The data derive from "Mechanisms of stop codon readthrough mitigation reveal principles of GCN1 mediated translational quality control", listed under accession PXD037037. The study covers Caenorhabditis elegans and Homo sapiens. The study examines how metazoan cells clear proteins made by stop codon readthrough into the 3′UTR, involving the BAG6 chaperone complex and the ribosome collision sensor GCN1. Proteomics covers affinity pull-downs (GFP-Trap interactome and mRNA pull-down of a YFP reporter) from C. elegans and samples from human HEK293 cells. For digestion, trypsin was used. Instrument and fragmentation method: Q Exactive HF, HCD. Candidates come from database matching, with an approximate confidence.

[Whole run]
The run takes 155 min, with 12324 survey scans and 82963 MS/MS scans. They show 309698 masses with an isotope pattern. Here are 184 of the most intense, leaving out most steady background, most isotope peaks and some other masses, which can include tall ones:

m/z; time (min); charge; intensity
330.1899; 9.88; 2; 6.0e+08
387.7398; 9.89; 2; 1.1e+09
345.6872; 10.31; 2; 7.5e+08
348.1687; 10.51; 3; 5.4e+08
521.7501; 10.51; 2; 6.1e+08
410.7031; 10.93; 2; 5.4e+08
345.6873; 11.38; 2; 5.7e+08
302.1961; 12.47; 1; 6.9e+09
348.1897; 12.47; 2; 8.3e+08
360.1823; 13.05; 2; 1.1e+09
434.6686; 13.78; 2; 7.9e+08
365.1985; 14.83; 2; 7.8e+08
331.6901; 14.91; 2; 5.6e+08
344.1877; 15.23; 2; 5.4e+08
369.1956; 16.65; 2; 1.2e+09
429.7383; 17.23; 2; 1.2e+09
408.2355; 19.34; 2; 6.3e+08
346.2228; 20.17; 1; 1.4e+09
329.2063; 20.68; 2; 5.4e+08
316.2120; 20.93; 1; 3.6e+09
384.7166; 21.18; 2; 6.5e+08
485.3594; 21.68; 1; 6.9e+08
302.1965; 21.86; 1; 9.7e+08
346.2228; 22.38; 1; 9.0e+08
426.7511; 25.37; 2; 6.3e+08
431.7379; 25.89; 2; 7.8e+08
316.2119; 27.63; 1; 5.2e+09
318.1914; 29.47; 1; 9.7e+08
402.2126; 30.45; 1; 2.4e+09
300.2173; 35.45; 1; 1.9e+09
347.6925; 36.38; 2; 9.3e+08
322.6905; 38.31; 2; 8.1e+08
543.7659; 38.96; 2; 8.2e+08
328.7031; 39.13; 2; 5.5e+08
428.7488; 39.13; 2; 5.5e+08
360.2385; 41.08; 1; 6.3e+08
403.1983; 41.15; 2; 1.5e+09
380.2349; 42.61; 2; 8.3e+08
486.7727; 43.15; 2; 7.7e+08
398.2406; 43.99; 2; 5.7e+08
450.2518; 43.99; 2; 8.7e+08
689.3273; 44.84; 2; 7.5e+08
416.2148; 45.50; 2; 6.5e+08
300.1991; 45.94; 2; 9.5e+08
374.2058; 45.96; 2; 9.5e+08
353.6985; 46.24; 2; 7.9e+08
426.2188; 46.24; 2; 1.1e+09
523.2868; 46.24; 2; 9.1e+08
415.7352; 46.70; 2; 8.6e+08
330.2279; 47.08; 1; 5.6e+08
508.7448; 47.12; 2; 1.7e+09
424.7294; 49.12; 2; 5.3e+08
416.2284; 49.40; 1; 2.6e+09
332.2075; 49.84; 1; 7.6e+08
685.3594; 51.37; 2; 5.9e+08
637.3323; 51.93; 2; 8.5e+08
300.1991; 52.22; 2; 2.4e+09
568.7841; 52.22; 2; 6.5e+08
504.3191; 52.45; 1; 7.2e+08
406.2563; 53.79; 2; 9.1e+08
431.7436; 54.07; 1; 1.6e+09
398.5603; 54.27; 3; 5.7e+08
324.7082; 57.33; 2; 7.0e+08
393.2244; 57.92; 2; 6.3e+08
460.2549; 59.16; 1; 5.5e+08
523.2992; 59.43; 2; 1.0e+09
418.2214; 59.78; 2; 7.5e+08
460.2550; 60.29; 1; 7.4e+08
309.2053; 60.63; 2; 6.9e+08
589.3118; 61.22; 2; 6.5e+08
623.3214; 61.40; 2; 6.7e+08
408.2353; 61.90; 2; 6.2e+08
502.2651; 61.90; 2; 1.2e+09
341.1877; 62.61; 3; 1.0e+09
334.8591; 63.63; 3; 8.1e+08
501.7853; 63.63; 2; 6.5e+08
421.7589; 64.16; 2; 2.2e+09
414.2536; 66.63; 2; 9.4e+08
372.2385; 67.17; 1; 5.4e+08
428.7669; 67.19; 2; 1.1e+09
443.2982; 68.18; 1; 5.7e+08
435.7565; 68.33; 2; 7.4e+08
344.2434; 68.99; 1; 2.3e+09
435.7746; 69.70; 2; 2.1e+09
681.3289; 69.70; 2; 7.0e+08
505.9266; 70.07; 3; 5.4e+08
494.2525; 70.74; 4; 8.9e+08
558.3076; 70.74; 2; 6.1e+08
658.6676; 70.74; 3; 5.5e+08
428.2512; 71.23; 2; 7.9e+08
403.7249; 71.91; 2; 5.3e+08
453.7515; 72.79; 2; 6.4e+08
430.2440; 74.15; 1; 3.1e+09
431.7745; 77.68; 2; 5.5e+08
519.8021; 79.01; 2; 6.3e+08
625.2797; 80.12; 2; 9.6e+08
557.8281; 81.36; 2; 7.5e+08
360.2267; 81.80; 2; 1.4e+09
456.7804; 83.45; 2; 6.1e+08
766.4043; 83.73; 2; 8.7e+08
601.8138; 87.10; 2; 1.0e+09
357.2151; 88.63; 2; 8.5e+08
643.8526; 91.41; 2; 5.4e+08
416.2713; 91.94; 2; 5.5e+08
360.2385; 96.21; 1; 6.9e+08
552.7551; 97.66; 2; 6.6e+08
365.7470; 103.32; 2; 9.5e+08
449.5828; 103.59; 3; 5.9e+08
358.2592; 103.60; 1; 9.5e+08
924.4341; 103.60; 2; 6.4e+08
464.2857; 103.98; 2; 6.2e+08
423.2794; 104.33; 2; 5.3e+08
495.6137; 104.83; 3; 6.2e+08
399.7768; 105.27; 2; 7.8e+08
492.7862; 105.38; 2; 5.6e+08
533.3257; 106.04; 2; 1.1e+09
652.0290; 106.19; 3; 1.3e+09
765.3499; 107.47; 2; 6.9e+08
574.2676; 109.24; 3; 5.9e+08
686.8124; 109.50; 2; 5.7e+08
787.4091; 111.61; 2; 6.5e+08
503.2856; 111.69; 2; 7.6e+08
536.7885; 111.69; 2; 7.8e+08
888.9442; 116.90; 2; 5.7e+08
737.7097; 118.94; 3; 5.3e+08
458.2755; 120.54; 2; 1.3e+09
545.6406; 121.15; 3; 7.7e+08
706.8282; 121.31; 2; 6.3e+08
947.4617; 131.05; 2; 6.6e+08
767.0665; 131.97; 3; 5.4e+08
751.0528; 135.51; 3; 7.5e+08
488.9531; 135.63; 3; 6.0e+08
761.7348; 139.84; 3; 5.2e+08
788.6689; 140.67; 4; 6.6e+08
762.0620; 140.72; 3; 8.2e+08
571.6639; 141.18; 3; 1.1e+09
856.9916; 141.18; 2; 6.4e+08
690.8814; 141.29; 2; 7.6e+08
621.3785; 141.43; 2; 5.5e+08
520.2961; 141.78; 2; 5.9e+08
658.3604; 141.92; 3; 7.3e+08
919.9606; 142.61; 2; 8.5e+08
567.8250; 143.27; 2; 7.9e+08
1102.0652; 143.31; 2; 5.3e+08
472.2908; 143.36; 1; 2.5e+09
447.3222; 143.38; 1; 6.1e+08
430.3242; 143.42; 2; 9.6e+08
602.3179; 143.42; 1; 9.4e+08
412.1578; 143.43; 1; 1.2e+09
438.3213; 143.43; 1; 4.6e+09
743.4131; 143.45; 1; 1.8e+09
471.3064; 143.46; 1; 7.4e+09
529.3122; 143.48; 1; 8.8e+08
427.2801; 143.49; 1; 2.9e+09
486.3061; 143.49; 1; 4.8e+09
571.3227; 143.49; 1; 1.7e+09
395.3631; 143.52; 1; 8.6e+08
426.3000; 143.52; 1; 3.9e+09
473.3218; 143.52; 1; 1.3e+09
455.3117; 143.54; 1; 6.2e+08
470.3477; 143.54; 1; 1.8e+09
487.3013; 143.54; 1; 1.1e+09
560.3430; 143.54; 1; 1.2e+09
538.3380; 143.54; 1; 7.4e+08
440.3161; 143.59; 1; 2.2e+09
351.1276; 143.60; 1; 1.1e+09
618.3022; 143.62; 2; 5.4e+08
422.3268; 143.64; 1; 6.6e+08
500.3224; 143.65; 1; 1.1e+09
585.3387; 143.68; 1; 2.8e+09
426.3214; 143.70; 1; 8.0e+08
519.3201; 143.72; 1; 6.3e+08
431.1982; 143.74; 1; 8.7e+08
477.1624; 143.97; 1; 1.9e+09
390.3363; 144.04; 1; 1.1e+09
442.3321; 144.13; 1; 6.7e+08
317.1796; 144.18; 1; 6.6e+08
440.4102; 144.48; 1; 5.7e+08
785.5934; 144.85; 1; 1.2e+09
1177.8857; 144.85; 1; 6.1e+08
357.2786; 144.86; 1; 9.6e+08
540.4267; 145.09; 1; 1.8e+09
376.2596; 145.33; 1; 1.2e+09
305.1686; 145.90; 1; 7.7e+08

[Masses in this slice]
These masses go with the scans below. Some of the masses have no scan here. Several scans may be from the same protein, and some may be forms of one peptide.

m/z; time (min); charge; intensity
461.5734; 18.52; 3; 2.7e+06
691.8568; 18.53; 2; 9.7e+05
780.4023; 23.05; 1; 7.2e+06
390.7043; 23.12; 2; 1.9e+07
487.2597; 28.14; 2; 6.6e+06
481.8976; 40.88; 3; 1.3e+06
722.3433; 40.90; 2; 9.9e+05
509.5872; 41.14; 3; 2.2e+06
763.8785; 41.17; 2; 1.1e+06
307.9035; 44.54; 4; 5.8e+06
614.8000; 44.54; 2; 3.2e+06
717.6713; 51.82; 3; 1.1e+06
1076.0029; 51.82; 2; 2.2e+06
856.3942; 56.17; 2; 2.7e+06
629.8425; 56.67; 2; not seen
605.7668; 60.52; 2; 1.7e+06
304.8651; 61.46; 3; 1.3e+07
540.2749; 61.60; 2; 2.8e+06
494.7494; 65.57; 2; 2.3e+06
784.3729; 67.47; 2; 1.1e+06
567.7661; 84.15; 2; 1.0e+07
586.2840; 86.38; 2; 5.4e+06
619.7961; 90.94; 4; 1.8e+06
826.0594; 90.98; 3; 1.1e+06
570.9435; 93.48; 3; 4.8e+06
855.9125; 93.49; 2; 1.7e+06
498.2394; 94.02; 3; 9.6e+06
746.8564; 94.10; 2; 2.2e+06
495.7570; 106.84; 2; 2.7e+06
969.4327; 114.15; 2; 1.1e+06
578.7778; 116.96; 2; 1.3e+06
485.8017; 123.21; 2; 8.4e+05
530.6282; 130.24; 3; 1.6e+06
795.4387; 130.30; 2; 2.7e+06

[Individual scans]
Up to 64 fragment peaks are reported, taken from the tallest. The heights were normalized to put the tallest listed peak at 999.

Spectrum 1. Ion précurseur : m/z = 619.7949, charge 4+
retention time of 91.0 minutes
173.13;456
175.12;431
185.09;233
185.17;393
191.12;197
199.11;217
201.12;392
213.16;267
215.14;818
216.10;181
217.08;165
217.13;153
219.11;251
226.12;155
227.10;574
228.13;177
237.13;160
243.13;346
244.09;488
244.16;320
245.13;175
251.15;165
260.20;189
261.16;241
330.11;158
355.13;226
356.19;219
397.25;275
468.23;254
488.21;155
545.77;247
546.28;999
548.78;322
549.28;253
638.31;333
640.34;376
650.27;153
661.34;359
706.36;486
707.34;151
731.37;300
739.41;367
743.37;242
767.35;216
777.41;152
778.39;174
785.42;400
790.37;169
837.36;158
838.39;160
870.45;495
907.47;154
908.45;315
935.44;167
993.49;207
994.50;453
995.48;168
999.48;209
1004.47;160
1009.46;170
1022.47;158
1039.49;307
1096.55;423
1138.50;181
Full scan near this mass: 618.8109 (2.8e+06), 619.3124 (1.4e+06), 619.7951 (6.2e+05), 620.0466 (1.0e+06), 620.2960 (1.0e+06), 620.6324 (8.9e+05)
Interpreted peaks: y2 +IK at 260.20; y3 +H at 397.25; y5 +NE at 640.34; y6 +V at 739.41; y7 +M at 870.45; y8 +E at 999.48; y9 +P at 1096.55; y9^2+ at 548.78; b2 +IE at 243.13; a2 at 215.14; internal GAS at 216.10; internal VQQ at 356.19
Top candidate: IEGASHWVQQDEPEMVNEHIK
Match confidence: strong, 90%
Next best: nothing close

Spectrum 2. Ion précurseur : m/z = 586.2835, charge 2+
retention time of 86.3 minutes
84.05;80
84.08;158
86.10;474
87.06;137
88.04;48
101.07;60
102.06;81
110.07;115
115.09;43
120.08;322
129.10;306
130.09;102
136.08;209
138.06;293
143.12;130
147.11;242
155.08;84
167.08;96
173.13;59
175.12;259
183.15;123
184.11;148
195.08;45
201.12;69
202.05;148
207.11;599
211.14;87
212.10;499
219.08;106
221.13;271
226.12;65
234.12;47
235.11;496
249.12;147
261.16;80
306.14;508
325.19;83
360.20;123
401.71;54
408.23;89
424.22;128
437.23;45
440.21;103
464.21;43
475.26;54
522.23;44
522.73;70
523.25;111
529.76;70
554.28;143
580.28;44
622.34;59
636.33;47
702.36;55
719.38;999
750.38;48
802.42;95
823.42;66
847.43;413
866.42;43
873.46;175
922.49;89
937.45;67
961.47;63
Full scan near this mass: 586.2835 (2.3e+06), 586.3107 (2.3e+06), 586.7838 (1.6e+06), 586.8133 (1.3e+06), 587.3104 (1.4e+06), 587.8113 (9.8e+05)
Interpreted peaks: y1 +R at 175.12; y4 +NSV at 475.26; y5 +F at 622.34; y6 +P at 719.38; y6^2+ at 360.20; y7 +M(ox) at 866.42; y8 +A at 937.45; b2 +SF at 235.11; b3 +A at 306.14; y6-NH3 at 702.36; y7-CH4SO at 802.42; y8-CH4SO at 873.46; a2 at 207.11; precursor-CH4SO^2+ at 554.28; imm. N at 87.06; imm. F at 120.08
Top candidate: SFAM(ox)PFNSVR
Match confidence: very strong, 99%
Next best: nothing close
Further peaks fit a co-eluting peptide: IPNPNIDFNK (2+, m/z 586.31): y1 at 147.11; b2 at 211.14; y2 at 261.16; b3 at 325.19; y3 at 408.23; y4 at 523.25; y5 at 636.33; y6 at 750.38; y7 at 847.43; y8 at 961.47

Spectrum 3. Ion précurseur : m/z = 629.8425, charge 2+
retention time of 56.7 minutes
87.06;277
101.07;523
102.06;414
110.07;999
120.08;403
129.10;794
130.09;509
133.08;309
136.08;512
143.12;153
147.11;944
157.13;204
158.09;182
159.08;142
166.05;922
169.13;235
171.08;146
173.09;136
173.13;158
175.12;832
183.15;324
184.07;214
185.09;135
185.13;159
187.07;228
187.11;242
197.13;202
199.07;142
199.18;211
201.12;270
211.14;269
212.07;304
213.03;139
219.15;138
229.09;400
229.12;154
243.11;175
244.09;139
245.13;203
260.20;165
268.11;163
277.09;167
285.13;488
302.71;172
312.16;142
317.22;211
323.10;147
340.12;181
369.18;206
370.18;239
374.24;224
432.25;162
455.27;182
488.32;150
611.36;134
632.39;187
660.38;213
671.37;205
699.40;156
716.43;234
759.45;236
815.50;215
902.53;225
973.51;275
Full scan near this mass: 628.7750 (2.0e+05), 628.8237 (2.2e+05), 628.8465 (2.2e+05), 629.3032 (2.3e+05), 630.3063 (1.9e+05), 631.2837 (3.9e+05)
Interpreted peaks: y1 +K at 147.11; y2 +I at 260.20; y3 +N at 374.24; y6 +QTL at 716.43; y7 +V at 815.50; y8 +S at 902.53; b2 +NN at 229.09; y1-H2O at 129.10; y1-NH3 at 130.09; y6-NH3 at 699.40; b2-NH3 at 212.07; b3-NH3 at 340.12; a1 at 87.06; imm. Q at 101.07
Top candidate: NNQSVQTLNIK
Match confidence: very strong, 99%
Next best: nothing close

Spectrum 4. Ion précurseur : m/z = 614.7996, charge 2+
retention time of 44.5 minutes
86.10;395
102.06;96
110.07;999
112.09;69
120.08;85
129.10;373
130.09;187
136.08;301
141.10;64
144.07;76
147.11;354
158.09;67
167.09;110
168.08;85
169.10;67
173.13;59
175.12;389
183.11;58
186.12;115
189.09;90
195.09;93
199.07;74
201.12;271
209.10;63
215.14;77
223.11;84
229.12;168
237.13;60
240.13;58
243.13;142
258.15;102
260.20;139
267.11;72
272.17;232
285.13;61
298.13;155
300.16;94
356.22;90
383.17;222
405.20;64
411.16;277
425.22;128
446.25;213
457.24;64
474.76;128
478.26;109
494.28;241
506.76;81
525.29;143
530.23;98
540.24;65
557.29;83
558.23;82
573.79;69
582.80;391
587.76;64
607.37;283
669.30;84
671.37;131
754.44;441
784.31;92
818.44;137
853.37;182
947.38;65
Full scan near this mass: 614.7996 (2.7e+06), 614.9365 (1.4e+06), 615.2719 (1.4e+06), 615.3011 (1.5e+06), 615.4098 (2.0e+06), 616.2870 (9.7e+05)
Interpreted peaks: y1 +R at 175.12; y5 at 671.37; y6 +F at 818.44; y7^2+ +H at 478.26; y8^2+ +G at 506.76; y9^2+ +T at 557.29; b4 at 411.16; b5 +F at 558.23; y1-NH3 at 158.09; y4-CH4SO at 494.28; y5-CH4SO at 607.37; y6-CH4SO at 754.44; y7-CH4SO^2+ at 446.25; y8-CH4SO^2+ at 474.76; y9-CH4SO^2+ at 525.29; b2-H2O at 199.07; a2 at 189.09; a4 at 383.17; a5 at 530.23; precursor-CH4SO^2+ at 582.80; imm. L/I at 86.10; imm. H at 110.07; imm. R-NH3 at 112.09; imm. F at 120.08
Top candidate: DTGHFLHVM(ox)R
Match confidence: very strong, 99%
Next best: nothing close
Further peaks fit a co-eluting peptide: HADRDITSYDEDSYR (3+, m/z 614.94): b2 at 209.10; y3 at 425.22; y4 at 540.24; y6 at 784.31; y7 at 947.38

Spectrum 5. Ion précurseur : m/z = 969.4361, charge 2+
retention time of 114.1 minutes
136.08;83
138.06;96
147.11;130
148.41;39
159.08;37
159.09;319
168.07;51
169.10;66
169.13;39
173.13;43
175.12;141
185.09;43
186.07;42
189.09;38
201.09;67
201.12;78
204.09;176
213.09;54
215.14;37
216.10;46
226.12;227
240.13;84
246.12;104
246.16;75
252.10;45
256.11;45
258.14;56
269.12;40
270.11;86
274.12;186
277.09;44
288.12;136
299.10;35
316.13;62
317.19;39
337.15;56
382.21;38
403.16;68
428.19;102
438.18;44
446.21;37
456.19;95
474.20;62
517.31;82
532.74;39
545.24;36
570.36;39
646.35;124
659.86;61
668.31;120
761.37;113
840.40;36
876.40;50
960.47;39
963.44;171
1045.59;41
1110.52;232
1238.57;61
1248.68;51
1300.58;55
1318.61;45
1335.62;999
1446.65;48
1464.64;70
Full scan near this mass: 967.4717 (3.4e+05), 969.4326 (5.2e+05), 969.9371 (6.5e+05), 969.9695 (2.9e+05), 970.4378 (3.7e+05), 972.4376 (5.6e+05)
Interpreted peaks: y1 +R at 175.12; y2 +A at 246.16; y3 +A at 317.19; y5 +SL at 517.31; y6 +E at 646.35; y7 +D at 761.37; y8 +D at 876.40; y9 +S at 963.44; y10 +F at 1110.52; y11 +Q at 1238.57; y12 +P at 1335.62; y12^2+ at 668.31; y13 +E at 1464.64; b2 +EA at 201.09; b3 +S at 288.12; b4 +W at 474.20; y12-NH3 at 1318.61; y13-H2O at 1446.65; b3-H2O at 270.11; b4-H2O at 456.19; internal AS at 159.08; internal SL-CO at 173.13; internal SL at 201.12; internal PQ at 226.12; internal SW-CO at 246.12; internal SW-H2O at 256.11; internal SW at 274.12; internal WE at 316.13; internal SWE at 403.16; imm. W at 159.09
Top candidate: EASWEPQFSDDESLAAR
Match confidence: very strong, 99%
Next best: nothing close

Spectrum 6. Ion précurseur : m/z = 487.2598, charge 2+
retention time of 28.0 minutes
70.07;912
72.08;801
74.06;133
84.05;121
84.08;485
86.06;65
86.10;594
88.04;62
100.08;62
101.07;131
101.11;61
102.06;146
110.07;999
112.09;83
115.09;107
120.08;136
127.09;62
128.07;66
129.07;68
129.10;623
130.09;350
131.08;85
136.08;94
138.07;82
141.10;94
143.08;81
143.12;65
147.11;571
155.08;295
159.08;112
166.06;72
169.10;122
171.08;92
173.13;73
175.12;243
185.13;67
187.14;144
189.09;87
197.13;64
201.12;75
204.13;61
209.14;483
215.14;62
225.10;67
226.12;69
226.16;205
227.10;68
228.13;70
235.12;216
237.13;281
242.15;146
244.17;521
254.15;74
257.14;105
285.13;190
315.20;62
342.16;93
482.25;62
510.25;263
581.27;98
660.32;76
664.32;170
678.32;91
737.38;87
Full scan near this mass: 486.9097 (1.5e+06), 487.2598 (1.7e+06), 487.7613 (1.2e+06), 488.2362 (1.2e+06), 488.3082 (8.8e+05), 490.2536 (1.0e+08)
Interpreted peaks: y1 +K at 147.11; y2 +P at 244.17; y3 +A at 315.20; y7 at 737.38; b2 +HV at 237.13; y1-H2O at 129.10; y1-NH3 at 130.09; y2-H2O at 226.16; a2 at 209.14; internal SA-CO at 131.08; internal AP-CO at 141.10; internal SA at 159.08; internal AP at 169.10; internal ST-H2O at 171.08; internal ST at 189.09; imm. P at 70.07; imm. V at 72.08; imm. T at 74.06; imm. K-NH3 at 84.08; imm. K at 101.11; imm. H at 110.07; imm. F at 120.08
Top candidate: HVSTFSAPK
Match confidence: very strong, 99%
Next best: nothing close

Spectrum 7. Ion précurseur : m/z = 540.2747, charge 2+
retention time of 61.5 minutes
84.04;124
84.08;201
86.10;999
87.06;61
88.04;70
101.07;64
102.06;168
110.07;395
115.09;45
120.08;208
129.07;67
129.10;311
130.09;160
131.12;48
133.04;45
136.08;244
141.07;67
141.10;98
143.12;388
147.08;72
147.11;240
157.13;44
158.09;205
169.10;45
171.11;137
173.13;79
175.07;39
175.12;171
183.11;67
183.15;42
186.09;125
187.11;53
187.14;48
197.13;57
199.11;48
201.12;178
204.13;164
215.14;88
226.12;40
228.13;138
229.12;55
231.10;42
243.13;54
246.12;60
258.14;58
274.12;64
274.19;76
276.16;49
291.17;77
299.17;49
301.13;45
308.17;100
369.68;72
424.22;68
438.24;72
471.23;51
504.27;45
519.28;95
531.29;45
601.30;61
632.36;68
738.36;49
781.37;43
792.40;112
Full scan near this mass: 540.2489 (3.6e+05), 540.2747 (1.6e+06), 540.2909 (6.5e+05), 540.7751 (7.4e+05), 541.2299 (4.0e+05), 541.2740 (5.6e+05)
Interpreted peaks: y1 +K at 147.11; y2 +G at 204.13; y4 +GY at 424.22; y7 +EEV at 781.37; b2 +NA at 186.09; b3 +L at 299.17; y1-H2O at 129.10; y1-NH3 at 130.09; y2-NH3 at 187.11; a1 at 87.06; a2 at 158.09; imm. E-H2O at 84.04; imm. K-NH3 at 84.08; imm. L/I at 86.10; imm. E at 102.06; imm. Y at 136.08
Top candidate: NALEEVGYGK
Match confidence: strong, 85%
Next best: SSIC(cam)IGSVEK (very weak, 10%)
Different peptides fit this precursor.

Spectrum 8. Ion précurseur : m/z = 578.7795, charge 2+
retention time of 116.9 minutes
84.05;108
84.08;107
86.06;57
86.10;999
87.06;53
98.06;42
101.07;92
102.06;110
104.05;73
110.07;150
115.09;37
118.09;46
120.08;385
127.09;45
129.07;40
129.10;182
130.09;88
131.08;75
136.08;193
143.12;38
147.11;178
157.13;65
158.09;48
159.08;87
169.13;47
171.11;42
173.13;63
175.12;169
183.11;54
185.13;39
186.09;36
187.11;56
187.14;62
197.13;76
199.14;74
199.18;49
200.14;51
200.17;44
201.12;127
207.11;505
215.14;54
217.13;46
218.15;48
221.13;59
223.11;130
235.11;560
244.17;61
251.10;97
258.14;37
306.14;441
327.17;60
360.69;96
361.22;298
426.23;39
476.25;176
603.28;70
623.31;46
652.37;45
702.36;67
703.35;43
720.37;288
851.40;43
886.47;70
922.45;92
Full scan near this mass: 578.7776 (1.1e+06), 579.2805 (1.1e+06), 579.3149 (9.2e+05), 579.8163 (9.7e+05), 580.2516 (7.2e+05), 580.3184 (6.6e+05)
Compared with scan 2, this peptide measures about 15.01 Da lighter. Shared peaks include scan 2's b2, b3 and y1. Shifted by that mass: scan 2's y7 to 851.40, y8 to 922.45.
Interpreted peaks: y1 +R at 175.12; y3 +SV at 361.22; y4 +N(deam) at 476.25; y5 +F at 623.31; y6 +P at 720.37; y6^2+ at 360.69; y7 +M at 851.40; y8 +A at 922.45; b2 +SF at 235.11; b3 +A at 306.14; y1-NH3 at 158.09; y6-H2O at 702.36; y6-NH3 at 703.35; a2 at 207.11; internal SV at 187.11; imm. M at 104.05; imm. F at 120.08
Top candidate: SFAMPFN(deam)SVR
Match confidence: very strong, 99%
Next best: nothing close

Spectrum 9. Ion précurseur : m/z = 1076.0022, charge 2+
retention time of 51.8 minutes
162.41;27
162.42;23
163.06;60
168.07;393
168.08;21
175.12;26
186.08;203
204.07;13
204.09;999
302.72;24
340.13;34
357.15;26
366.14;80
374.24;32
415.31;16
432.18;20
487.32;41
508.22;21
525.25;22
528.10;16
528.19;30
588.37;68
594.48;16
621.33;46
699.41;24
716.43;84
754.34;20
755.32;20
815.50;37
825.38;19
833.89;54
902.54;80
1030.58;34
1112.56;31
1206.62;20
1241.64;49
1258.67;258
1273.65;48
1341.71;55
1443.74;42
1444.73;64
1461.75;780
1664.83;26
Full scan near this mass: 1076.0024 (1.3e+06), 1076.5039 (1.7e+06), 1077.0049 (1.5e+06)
Interpreted peaks: y3 +NIK at 374.24; y4 +L at 487.32; y5 +T at 588.37; y6 +Q at 716.43; y7 +V at 815.50; y8 +S at 902.54; y9 +Q at 1030.58; b3 +NNQ at 357.15; b10 at 1112.56; y6-NH3 at 699.41; b3-NH3 at 340.13; b5-H2O at 525.25; b7-H2O at 754.34; b7-NH3 at 755.32; HexNAc-2H2O oxonium at 168.07; HexNAc-H2O oxonium at 186.08; HexNAc oxonium at 204.09; HexHexNAc oxonium at 366.14; Hex2HexNAc oxonium at 528.19; Y0 at 1258.67; Y1 at 1461.75; Y2 at 1664.83
Top candidate: NN(HexNAc2Hex3)QSVQTLNIK
Match confidence: strong, 90%
Next best: nothing close

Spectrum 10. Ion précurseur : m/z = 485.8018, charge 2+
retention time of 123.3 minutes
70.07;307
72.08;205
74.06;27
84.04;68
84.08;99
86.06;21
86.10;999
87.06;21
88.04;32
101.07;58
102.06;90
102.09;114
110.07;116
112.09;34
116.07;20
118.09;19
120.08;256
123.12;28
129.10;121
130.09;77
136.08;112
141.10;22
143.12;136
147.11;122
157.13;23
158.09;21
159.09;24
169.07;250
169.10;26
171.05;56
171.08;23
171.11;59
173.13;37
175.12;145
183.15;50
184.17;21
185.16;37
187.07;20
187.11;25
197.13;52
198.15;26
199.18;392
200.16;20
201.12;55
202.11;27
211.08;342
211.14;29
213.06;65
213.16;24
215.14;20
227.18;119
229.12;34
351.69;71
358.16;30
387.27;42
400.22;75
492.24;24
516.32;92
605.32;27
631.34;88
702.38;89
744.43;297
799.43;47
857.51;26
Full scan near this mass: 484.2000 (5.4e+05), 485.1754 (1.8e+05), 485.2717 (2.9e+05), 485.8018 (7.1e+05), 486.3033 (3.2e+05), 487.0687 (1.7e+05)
Interpreted peaks: y1 +R at 175.12; y3 +IV at 387.27; y4 +E at 516.32; y5 +D at 631.34; y6 +L at 744.43; y7 +I at 857.51; b2 +LI at 227.18; y1-NH3 at 158.09; a2 at 199.18; internal IV-CO at 185.16; internal LD-CO at 201.12; internal IV at 213.16; internal LD at 229.12; internal LDE at 358.16; imm. V at 72.08; imm. E-H2O at 84.04; imm. L/I at 86.10; imm. D at 88.04; imm. E at 102.06; imm. R-NH3 at 112.09
Top candidate: LILDEIVR
Match confidence: very strong, 99%
Next best: nothing close

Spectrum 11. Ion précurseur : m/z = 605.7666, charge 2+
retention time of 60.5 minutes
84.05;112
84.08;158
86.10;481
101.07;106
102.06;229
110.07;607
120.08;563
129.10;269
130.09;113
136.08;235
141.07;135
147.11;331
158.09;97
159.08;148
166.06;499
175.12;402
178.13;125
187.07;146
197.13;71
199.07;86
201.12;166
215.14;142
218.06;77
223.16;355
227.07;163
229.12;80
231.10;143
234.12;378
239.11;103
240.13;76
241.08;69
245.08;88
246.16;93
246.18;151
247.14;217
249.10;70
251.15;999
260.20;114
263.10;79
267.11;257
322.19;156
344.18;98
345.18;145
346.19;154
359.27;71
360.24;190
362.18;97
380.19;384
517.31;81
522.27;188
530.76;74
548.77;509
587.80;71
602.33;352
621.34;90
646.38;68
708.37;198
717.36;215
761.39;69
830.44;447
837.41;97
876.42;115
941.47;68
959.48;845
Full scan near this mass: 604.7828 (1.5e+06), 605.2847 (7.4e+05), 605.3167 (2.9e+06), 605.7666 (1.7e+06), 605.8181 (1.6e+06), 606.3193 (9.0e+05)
Interpreted peaks: y1 +R at 175.12; y2 +F at 322.19; y4 +AE at 522.27; y5 +V at 621.34; y6 +S at 708.37; y7 +E at 837.41; b2 +ED at 245.08; y1-NH3 at 158.09; b2-H2O at 227.07; a1 at 102.06; imm. E-H2O at 84.05; imm. F at 120.08
Top candidate: EDEESVAEFR
Match confidence: very strong, 99%
Next best: nothing close
Further peaks fit a co-eluting peptide: LHELDLENAR (2+, m/z 605.32): y2 at 246.16; b2 at 251.15; b3 at 380.19; y5 at 602.33; y6 at 717.36; y7 at 830.44; y8 at 959.48

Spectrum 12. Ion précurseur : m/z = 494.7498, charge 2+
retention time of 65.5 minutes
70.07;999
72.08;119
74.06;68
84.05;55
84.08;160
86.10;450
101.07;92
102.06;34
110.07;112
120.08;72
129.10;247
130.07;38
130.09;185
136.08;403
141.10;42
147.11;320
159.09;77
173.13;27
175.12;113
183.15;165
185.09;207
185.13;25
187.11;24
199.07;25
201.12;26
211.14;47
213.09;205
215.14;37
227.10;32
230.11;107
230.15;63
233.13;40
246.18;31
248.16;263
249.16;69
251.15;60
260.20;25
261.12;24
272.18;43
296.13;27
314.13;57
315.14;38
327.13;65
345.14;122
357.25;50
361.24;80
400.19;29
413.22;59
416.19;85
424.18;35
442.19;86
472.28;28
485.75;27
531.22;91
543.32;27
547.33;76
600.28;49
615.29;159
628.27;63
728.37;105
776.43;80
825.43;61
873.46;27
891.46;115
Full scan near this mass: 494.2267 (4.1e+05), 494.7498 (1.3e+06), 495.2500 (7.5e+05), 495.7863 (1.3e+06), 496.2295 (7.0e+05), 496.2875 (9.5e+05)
Interpreted peaks: y1 +R at 175.12; y4 +NYY at 615.29; y5 +I at 728.37; y6 +P at 825.43; y6^2+ at 413.22; b2 +YP at 261.12; a2 at 233.13; imm. P at 70.07; imm. L/I at 86.10; imm. Y at 136.08
Top candidate: YPINYYR
Match confidence: strong, 90%
Next best: nothing close

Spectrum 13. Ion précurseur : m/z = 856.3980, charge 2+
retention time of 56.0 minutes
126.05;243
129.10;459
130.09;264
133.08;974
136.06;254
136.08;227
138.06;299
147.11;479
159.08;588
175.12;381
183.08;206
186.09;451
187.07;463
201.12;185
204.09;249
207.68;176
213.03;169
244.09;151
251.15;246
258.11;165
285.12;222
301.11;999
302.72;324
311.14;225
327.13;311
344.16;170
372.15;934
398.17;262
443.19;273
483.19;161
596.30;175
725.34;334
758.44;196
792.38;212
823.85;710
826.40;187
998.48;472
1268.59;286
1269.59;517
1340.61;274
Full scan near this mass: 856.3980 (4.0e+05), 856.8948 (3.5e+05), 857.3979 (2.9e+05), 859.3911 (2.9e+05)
Interpreted peaks: y1 +K at 147.11; y5 at 596.30; y6 +Q(deam) at 725.34; y7 +T at 826.40; y9 +TA at 998.48; y12 +GDV at 1269.59; y13 +A at 1340.61; b2 +DA at 187.07; b3 +N at 301.11; b4 +A at 372.15; b5 +A at 443.19; y1-H2O at 129.10; y1-NH3 at 130.09; b6-NH3 at 483.19; a2 at 159.08; a4 at 344.16; internal AN at 186.09; internal VT at 201.12; internal AGD at 244.09; imm. Y at 136.08
Top candidate: DANAAGDVTATQ(deam)TNAYK
Match confidence: moderate, 80%
Next best: DANAAGDVTATQTN(deam)AYK (very weak, 15%)
The fragments leave the site open.

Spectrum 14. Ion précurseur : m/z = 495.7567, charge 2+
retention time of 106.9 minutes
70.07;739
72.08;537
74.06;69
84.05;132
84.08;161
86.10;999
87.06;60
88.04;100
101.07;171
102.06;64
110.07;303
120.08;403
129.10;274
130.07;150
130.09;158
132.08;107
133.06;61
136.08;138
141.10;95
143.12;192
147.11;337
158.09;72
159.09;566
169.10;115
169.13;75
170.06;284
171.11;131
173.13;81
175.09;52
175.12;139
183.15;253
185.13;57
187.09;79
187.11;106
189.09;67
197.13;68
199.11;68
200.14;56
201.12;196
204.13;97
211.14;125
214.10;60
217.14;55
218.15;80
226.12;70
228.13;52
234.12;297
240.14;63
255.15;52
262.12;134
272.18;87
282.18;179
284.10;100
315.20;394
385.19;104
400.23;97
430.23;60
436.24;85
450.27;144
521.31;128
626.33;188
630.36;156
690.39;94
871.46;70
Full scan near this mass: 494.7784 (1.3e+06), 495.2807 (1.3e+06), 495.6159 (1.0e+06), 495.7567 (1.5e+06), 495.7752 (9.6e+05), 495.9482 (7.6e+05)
Interpreted peaks: y1 +K at 147.11; y2 +A at 218.15; y3 +P at 315.20; y4 +D at 430.23; y6 +FI at 690.39; y1-H2O at 129.10; y1-NH3 at 130.09; y2-H2O at 200.14; y2-NH3 at 201.12; b2-NH3 at 284.10; imm. P at 70.07; imm. K-NH3 at 84.08; imm. L/I at 86.10; imm. N at 87.06; imm. D at 88.04; imm. F at 120.08; imm. W at 159.09
Top candidate: WNFIDPAK
Match confidence: very strong, 99%
Next best: nothing close

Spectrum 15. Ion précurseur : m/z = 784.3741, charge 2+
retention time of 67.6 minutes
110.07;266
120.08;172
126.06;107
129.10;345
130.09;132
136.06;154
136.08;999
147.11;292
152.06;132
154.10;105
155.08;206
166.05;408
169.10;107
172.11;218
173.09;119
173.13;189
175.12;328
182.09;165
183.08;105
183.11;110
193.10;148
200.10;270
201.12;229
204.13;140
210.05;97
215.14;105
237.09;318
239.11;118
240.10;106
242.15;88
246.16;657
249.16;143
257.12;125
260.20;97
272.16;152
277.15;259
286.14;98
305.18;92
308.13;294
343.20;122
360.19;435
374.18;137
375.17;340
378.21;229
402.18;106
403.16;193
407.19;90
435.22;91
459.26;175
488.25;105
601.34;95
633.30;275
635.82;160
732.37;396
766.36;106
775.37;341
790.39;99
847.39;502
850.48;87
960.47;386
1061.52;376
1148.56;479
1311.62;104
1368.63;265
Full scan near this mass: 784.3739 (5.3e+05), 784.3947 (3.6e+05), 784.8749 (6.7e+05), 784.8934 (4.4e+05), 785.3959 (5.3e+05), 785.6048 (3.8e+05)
Interpreted peaks: y1 +R at 175.12; y2 +A at 246.16; y6 at 633.30; y7 +V at 732.37; y8 +D at 847.39; y9 +I at 960.47; y10 +T at 1061.52; y11 +S at 1148.56; y12 +Y at 1311.62; y13 +G at 1368.63; b2 +QA at 200.10; b3 +G at 257.12; b2-H2O at 182.09; b2-NH3 at 183.08; b3-H2O at 239.11; b3-NH3 at 240.10; b4-H2O at 402.18; b4-NH3 at 403.16; a2 at 172.11; precursor-H2O^2+ at 775.37; internal TI at 215.14; imm. Y at 136.08
Top candidate: QAGYSTIDVNASDAR
Match confidence: very strong, 99%
Next best: nothing close

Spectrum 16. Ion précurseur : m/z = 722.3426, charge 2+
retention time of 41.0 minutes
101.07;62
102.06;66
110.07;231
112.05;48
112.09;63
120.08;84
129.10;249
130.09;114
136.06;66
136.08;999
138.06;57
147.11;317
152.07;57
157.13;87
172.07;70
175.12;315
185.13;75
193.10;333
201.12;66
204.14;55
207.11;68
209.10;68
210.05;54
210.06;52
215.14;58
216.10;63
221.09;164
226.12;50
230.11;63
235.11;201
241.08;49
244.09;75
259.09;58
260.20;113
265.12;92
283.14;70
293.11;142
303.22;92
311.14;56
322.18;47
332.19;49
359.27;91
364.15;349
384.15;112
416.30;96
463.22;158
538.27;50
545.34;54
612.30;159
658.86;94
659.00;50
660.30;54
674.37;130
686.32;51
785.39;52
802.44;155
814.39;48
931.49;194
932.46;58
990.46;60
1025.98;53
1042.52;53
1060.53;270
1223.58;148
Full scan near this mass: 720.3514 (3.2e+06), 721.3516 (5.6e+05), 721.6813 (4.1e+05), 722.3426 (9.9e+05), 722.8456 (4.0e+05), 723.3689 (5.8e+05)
Interpreted peaks: y1 +K at 147.11; y2 +R at 303.22; y3 +I at 416.30; y4 +E at 545.34; y5 +E at 674.37; y6 +Q at 802.44; y7 +E at 931.49; y8 +E at 1060.53; y9 +Y at 1223.58; y9^2+ at 612.30; b2 +GY at 221.09; b3 +Y at 384.15; y1-H2O at 129.10; y1-NH3 at 130.09; y8-H2O at 1042.52; a2 at 193.10; internal EE-H2O at 241.08; internal EE at 259.09; internal YE-CO at 265.12; internal YE at 293.11; imm. Q at 101.07; imm. E at 102.06; imm. R-NH3 at 112.09; imm. Y at 136.08
Top candidate: GYYEEQEEIRK
Match confidence: very strong, 99%
Next best: nothing close

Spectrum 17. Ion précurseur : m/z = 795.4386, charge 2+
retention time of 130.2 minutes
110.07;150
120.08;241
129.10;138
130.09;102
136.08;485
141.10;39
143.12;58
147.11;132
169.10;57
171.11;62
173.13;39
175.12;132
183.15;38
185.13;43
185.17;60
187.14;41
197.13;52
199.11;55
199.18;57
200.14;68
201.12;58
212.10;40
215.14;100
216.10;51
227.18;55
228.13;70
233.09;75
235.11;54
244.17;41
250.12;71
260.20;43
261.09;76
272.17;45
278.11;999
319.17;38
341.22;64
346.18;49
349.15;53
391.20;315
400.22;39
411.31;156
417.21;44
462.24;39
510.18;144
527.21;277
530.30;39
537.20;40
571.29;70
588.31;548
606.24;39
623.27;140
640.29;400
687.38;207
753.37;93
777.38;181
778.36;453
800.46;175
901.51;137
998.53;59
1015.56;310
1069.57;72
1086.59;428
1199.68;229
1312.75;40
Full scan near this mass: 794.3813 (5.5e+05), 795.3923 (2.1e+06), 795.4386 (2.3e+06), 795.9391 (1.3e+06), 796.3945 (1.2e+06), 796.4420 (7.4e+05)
Interpreted peaks: y1 +R at 175.12; y3 +GS at 319.17; y6 +PTA at 588.31; y7 +V at 687.38; y8 +L at 800.46; y9 +T at 901.51; y10 +N at 1015.56; y11 +A at 1086.59; y12 +L at 1199.68; b2 +YN at 278.11; b3 +I at 391.20; y6-NH3 at 571.29; y10-NH3 at 998.53; y11-NH3 at 1069.57; b2-NH3 at 261.09; a2 at 250.12; internal PT-CO at 171.11; internal LA at 185.13; internal TL-CO at 187.14; internal VP at 197.13; internal PT at 199.11; internal IL-CO at 199.18; internal NI-CO at 200.14; internal TL at 215.14; internal NT at 216.10; internal IL at 227.18; internal NI at 228.13; internal NIL at 341.22; imm. Y at 136.08
Top candidate: YNILANTLVPTAGSR
Match confidence: very strong, 99%
Next best: nothing close

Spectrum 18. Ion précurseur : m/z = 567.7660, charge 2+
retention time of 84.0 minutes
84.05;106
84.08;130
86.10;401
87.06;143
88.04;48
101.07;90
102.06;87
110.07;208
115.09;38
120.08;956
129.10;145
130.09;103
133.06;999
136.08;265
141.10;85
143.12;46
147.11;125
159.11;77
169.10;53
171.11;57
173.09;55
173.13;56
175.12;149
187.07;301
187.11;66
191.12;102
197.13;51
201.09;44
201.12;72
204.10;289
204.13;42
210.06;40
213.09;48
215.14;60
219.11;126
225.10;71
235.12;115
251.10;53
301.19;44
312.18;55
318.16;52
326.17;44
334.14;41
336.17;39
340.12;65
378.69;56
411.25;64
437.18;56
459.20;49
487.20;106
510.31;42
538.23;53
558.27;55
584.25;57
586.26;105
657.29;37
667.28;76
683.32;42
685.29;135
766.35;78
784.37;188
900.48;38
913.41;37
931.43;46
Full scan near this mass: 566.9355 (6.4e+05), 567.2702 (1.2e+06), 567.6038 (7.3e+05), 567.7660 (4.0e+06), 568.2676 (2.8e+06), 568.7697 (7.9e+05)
Interpreted peaks: y1 +N at 133.06; y2 +A at 204.10; b3 +TPH at 336.17; b5 +SD at 538.23; b6 +F at 685.29; b7 +V at 784.37; b8 +F at 931.43; y2-NH3 at 187.07; y3-NH3 at 334.14; b3-H2O at 318.16; b6-H2O at 667.28; b7-H2O at 766.35; b8-H2O at 913.41; a2 at 171.11; internal FA-CO at 191.12; internal FA at 219.11; internal HS at 225.10; internal PH at 235.12; internal HSD at 340.12; internal PHSD at 437.18; internal HSDF at 487.20; internal PHSDF at 584.25; internal PHSDFV at 683.32; imm. N at 87.06; imm. D at 88.04; imm. H at 110.07; imm. F at 120.08
Top candidate: TPHSDFVFAN
Match confidence: very strong, 99%
Next best: nothing close

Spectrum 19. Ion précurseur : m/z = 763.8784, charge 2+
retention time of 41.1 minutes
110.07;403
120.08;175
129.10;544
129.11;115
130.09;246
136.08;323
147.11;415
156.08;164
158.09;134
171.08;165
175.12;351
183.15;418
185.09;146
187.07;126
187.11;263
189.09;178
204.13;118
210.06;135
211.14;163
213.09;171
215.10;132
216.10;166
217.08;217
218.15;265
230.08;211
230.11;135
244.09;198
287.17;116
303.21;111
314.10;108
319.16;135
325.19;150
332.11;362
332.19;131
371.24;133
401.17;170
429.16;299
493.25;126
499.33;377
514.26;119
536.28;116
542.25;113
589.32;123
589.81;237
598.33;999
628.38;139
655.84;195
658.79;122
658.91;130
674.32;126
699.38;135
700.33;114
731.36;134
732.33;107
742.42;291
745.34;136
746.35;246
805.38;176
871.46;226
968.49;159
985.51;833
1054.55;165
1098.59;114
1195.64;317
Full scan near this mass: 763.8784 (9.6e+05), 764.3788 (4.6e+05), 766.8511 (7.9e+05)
Interpreted peaks: y1 +K at 147.11; y2 +R at 303.21; y4 +PV at 499.33; y5 +E at 628.38; y6 +N at 742.42; y7 +E at 871.46; y8 +N at 985.51; y8^2+ at 493.25; y9 +I at 1098.59; y10 +P at 1195.64; y10^2+ at 598.33; y11^2+ +D at 655.84; b2 +TD at 217.08; b3 +D at 332.11; b4 +P at 429.16; b5 +I at 542.25; y1-H2O at 129.10; y1-NH3 at 130.09; y8-NH3 at 968.49; y10-H2O^2+ at 589.32; y10-NH3^2+ at 589.81; b3-H2O at 314.10; a2 at 189.09; a4 at 401.17; internal PI-CO at 183.15; internal DP-CO at 185.09; internal PI at 211.14; internal DP at 213.09; internal NE-CO at 216.10; internal NE at 244.09; internal PIN at 325.19; imm. R at 129.11
Top candidate: TDDPINENEPVRK
Match confidence: very strong, 99%
Next best: nothing close

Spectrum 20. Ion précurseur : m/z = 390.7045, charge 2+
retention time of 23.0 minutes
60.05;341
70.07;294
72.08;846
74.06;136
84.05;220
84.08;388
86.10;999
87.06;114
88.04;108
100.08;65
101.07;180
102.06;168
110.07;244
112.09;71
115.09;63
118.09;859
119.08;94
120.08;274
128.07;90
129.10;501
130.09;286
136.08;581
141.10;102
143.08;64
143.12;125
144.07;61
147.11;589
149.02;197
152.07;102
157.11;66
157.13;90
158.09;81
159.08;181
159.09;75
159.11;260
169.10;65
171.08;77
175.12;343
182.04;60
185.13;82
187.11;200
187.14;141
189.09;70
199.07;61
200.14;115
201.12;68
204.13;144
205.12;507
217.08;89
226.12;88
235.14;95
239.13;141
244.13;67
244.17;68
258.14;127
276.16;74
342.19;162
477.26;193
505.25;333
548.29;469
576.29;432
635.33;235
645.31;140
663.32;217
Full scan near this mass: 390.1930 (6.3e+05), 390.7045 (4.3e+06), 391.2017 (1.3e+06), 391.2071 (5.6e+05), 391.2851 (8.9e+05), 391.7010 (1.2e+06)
Interpreted peaks: y1 +V at 118.09; y2 +S at 205.12; y3 +A at 276.16; b3 +RQG at 342.19; b4 +Y at 505.25; b5 +A at 576.29; b6 +S at 663.32; y1-H2O at 100.08; y2-H2O at 187.11; y3-H2O at 258.14; b6-H2O at 645.31; a4 at 477.26; a5 at 548.29; a6 at 635.33; imm. S at 60.05; imm. V at 72.08; imm. Q-NH3 at 84.05; imm. Q at 101.07; imm. R-NH3 at 112.09; imm. Y at 136.08
Top candidate: RQGYASV
Match confidence: strong, 95%
Next best: nothing close

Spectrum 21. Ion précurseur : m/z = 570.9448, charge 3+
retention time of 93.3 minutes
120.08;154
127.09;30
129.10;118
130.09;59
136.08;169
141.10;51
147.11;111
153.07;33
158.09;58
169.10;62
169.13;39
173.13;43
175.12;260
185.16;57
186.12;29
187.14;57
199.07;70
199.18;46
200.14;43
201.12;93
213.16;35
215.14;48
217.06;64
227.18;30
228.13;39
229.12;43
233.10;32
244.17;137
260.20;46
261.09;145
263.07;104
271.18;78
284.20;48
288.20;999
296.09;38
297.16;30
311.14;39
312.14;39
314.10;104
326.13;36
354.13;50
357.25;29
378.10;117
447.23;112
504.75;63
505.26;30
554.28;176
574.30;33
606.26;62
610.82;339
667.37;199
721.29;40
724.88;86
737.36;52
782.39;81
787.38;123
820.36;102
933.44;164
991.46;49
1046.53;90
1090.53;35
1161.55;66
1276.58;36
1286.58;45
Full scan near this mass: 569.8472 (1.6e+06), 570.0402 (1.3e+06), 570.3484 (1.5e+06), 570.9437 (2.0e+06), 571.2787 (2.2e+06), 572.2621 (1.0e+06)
Interpreted peaks: y1 +R at 175.12; y2 +L at 288.20; y5 +GND at 574.30; y6 +Y at 737.36; y7^2+ +R at 447.23; y8^2+ +D at 504.75; y9^2+ +V at 554.28; y10^2+ +L at 610.82; y11^2+ +I at 667.37; y12^2+ +D at 724.88; y13^2+ +D at 782.39; b2 +M(ox)D at 263.07; b3 +D at 378.10; y1-NH3 at 158.09; y2-NH3 at 271.18; y8-NH3 at 991.46; y9-NH3 at 1090.53; b2-CH4SO at 199.07; b3-CH4SO at 314.10; internal LV-CO at 185.16; internal IL-CO at 199.18; internal DI-CO at 201.12; internal LV at 213.16; internal IL at 227.18; internal DI at 229.12; imm. Y at 136.08
Top candidate: M(ox)DDILVDRYGNDLR
Match confidence: very strong, 99%
Next best: nothing close

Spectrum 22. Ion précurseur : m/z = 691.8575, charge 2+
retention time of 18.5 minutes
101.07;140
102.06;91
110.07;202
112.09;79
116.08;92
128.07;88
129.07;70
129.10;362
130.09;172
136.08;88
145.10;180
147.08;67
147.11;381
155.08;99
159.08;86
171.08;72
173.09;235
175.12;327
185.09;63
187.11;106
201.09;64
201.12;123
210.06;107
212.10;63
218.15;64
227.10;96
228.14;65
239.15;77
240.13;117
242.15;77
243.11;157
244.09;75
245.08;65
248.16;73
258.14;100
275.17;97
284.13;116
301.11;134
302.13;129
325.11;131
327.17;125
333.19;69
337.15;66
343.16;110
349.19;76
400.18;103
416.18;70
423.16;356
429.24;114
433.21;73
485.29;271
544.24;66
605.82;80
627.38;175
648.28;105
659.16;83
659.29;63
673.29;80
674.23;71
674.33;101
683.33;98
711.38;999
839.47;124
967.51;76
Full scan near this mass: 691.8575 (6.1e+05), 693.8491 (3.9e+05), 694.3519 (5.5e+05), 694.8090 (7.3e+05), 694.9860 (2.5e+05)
Interpreted peaks: y1 +R at 175.12; y4 +PNV at 485.29; y6 +PE at 711.38; y7 +K at 839.47; y10^2+ +ENQ at 605.82; b2 +TA at 173.09; b3 +E at 302.13; b4 +N at 416.18; b5 +Q at 544.24; b2-H2O at 155.08; b3-H2O at 284.13; a2 at 145.10; precursor-NH3^2+ at 683.33; imm. Q at 101.07; imm. E at 102.06; imm. R-NH3 at 112.09
Top candidate: TAENQKPEPNVR
Match confidence: very strong, 99%
Next best: nothing close

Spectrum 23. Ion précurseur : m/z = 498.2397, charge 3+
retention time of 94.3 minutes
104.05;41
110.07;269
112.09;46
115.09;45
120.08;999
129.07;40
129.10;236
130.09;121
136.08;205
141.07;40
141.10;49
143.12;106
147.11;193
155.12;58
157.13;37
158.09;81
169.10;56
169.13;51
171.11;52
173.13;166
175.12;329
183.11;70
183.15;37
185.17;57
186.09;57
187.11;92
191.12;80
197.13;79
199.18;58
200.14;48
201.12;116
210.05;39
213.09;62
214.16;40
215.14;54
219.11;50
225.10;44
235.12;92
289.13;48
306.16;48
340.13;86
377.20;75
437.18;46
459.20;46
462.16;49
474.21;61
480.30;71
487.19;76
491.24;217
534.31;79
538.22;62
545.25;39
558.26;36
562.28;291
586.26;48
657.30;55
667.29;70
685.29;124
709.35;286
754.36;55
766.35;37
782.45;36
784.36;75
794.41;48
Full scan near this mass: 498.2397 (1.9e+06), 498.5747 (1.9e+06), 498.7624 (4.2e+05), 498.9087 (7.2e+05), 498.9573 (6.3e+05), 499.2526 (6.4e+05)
Against scan 18, the neutral mass is about 358.18 Da heavier. Shared peaks include that scan's b5, b6 and b7. Shifted by that mass: scan 18's y1 to 491.24 (y4 here), y2 to 562.28 (y5 here).
Interpreted peaks: y1 +R at 175.12; y2 +M at 306.16; y3 +A at 377.20; y4 +N at 491.24; y5 +A at 562.28; y6 +F at 709.35; b5 at 538.22; b6 +F at 685.29; b7 +V at 784.36; y1-NH3 at 158.09; y2-NH3 at 289.13; y4-NH3 at 474.21; y5-NH3 at 545.25; b6-H2O at 667.29; b7-H2O at 766.35; a2 at 171.11; a6 at 657.30; internal AN at 186.09; internal FA-CO at 191.12; internal FA at 219.11; internal HS at 225.10; internal PH at 235.12; internal HSD at 340.13; internal PHSD at 437.18; imm. M at 104.05; imm. H at 110.07; imm. R-NH3 at 112.09; imm. F at 120.08
Top candidate: TPHSDFVFANAMR
Match confidence: very strong, 99%
Next best: nothing close

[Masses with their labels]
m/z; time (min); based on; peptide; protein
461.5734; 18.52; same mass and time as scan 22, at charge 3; TAENQKPEPNVR; eif-2A
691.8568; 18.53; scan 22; TAENQKPEPNVR; eif-2A
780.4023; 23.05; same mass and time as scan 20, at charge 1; RQGYASV; lmp-1
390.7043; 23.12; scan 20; RQGYASV; lmp-1
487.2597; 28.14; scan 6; HVSTFSAPK; eif-2A
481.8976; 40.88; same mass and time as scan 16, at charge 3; GYYEEQEEIRK; Protein KRI1 homolog (Q20760)
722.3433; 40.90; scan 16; GYYEEQEEIRK; Protein KRI1 homolog (Q20760)
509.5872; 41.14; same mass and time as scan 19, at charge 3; TDDPINENEPVRK; Decapping nuclease (Q9U2B4)
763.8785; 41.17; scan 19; TDDPINENEPVRK; Decapping nuclease (Q9U2B4)
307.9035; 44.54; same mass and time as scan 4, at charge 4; DTGHFLHVM(ox)R; nuo-4
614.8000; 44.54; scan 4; DTGHFLHVM(ox)R; nuo-4
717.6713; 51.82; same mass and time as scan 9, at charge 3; NN(HexNAc2Hex3)QSVQTLNIK; lmp-1
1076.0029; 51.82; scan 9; NN(HexNAc2Hex3)QSVQTLNIK; lmp-1
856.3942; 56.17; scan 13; DANAAGDVTATQ(deam)TNAYK (site uncertain); lmp-1
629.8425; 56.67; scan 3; NNQSVQTLNIK; lmp-1
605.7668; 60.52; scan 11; EDEESVAEFR; Decapping nuclease (Q9U2B4)
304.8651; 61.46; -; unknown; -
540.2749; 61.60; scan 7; NALEEVGYGK; ctf-18
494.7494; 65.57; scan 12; YPINYYR; ceeh-1
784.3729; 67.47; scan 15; QAGYSTIDVNASDAR; ctf-18
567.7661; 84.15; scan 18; TPHSDFVFAN; nuo-4
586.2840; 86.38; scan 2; SFAM(ox)PFNSVR; C18B2.4
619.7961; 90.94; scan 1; IEGASHWVQQDEPEMVNEHIK; ceeh-1
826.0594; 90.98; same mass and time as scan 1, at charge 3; IEGASHWVQQDEPEMVNEHIK; ceeh-1
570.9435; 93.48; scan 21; M(ox)DDILVDRYGNDLR; nuo-4
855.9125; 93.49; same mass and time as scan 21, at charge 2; M(ox)DDILVDRYGNDLR; nuo-4
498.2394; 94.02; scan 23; TPHSDFVFANAMR; nuo-4
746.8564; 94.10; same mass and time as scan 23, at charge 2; TPHSDFVFANAMR; nuo-4
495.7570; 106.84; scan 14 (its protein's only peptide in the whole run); WNFIDPAK; gly-9 (rests on one peptide)
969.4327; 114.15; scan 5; EASWEPQFSDDESLAAR; eif-2A
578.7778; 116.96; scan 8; SFAMPFN(deam)SVR; C18B2.4
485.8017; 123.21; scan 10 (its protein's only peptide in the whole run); LILDEIVR; cku-70 (rests on one peptide)
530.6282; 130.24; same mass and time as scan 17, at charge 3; YNILANTLVPTAGSR; dhs-28
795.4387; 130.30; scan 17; YNILANTLVPTAGSR; dhs-28

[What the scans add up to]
- Scans 1 and 12: 2 peptides of Epoxide hydrolase 1 (ceeh-1, G5EBI4). These scans cover residues 322-328 and 377-397 of its 404 residues.
- Scans 3, 9, 13 and 20: 3 peptides of LAMP family protein lmp-1 (lmp-1, Q11117). These scans cover residues 74-84, 136-152 and 231-237 of its 237 residues.
- Scans 4, 18, 21 and 23: 4 peptides of NADH dehydrogenase [ubiquinone] 1 alpha subcomplex subunit 10, mitochondrial (nuo-4, Q21233). These scans cover residues 106-119, 180-192 and 355-364 of its 436 residues.
- Scans 5, 6 and 22: 3 peptides of Eukaryotic translation initiation factor 2A (eif-2A, Q19052). These scans cover residues 104-115 and 124-149 of its 570 residues.
- Scans 7 and 15: 2 peptides of AAA+ ATPase domain-containing protein (ctf-18, Q21350). These scans cover residues 46-55 and 353-367 of its 850 residues.
- Scans 11 and 19: 2 peptides of Decapping nuclease (CELE_Y47H10A.5, Q9U2B4). These scans cover residues 135-147 and 313-322 of its 331 residues.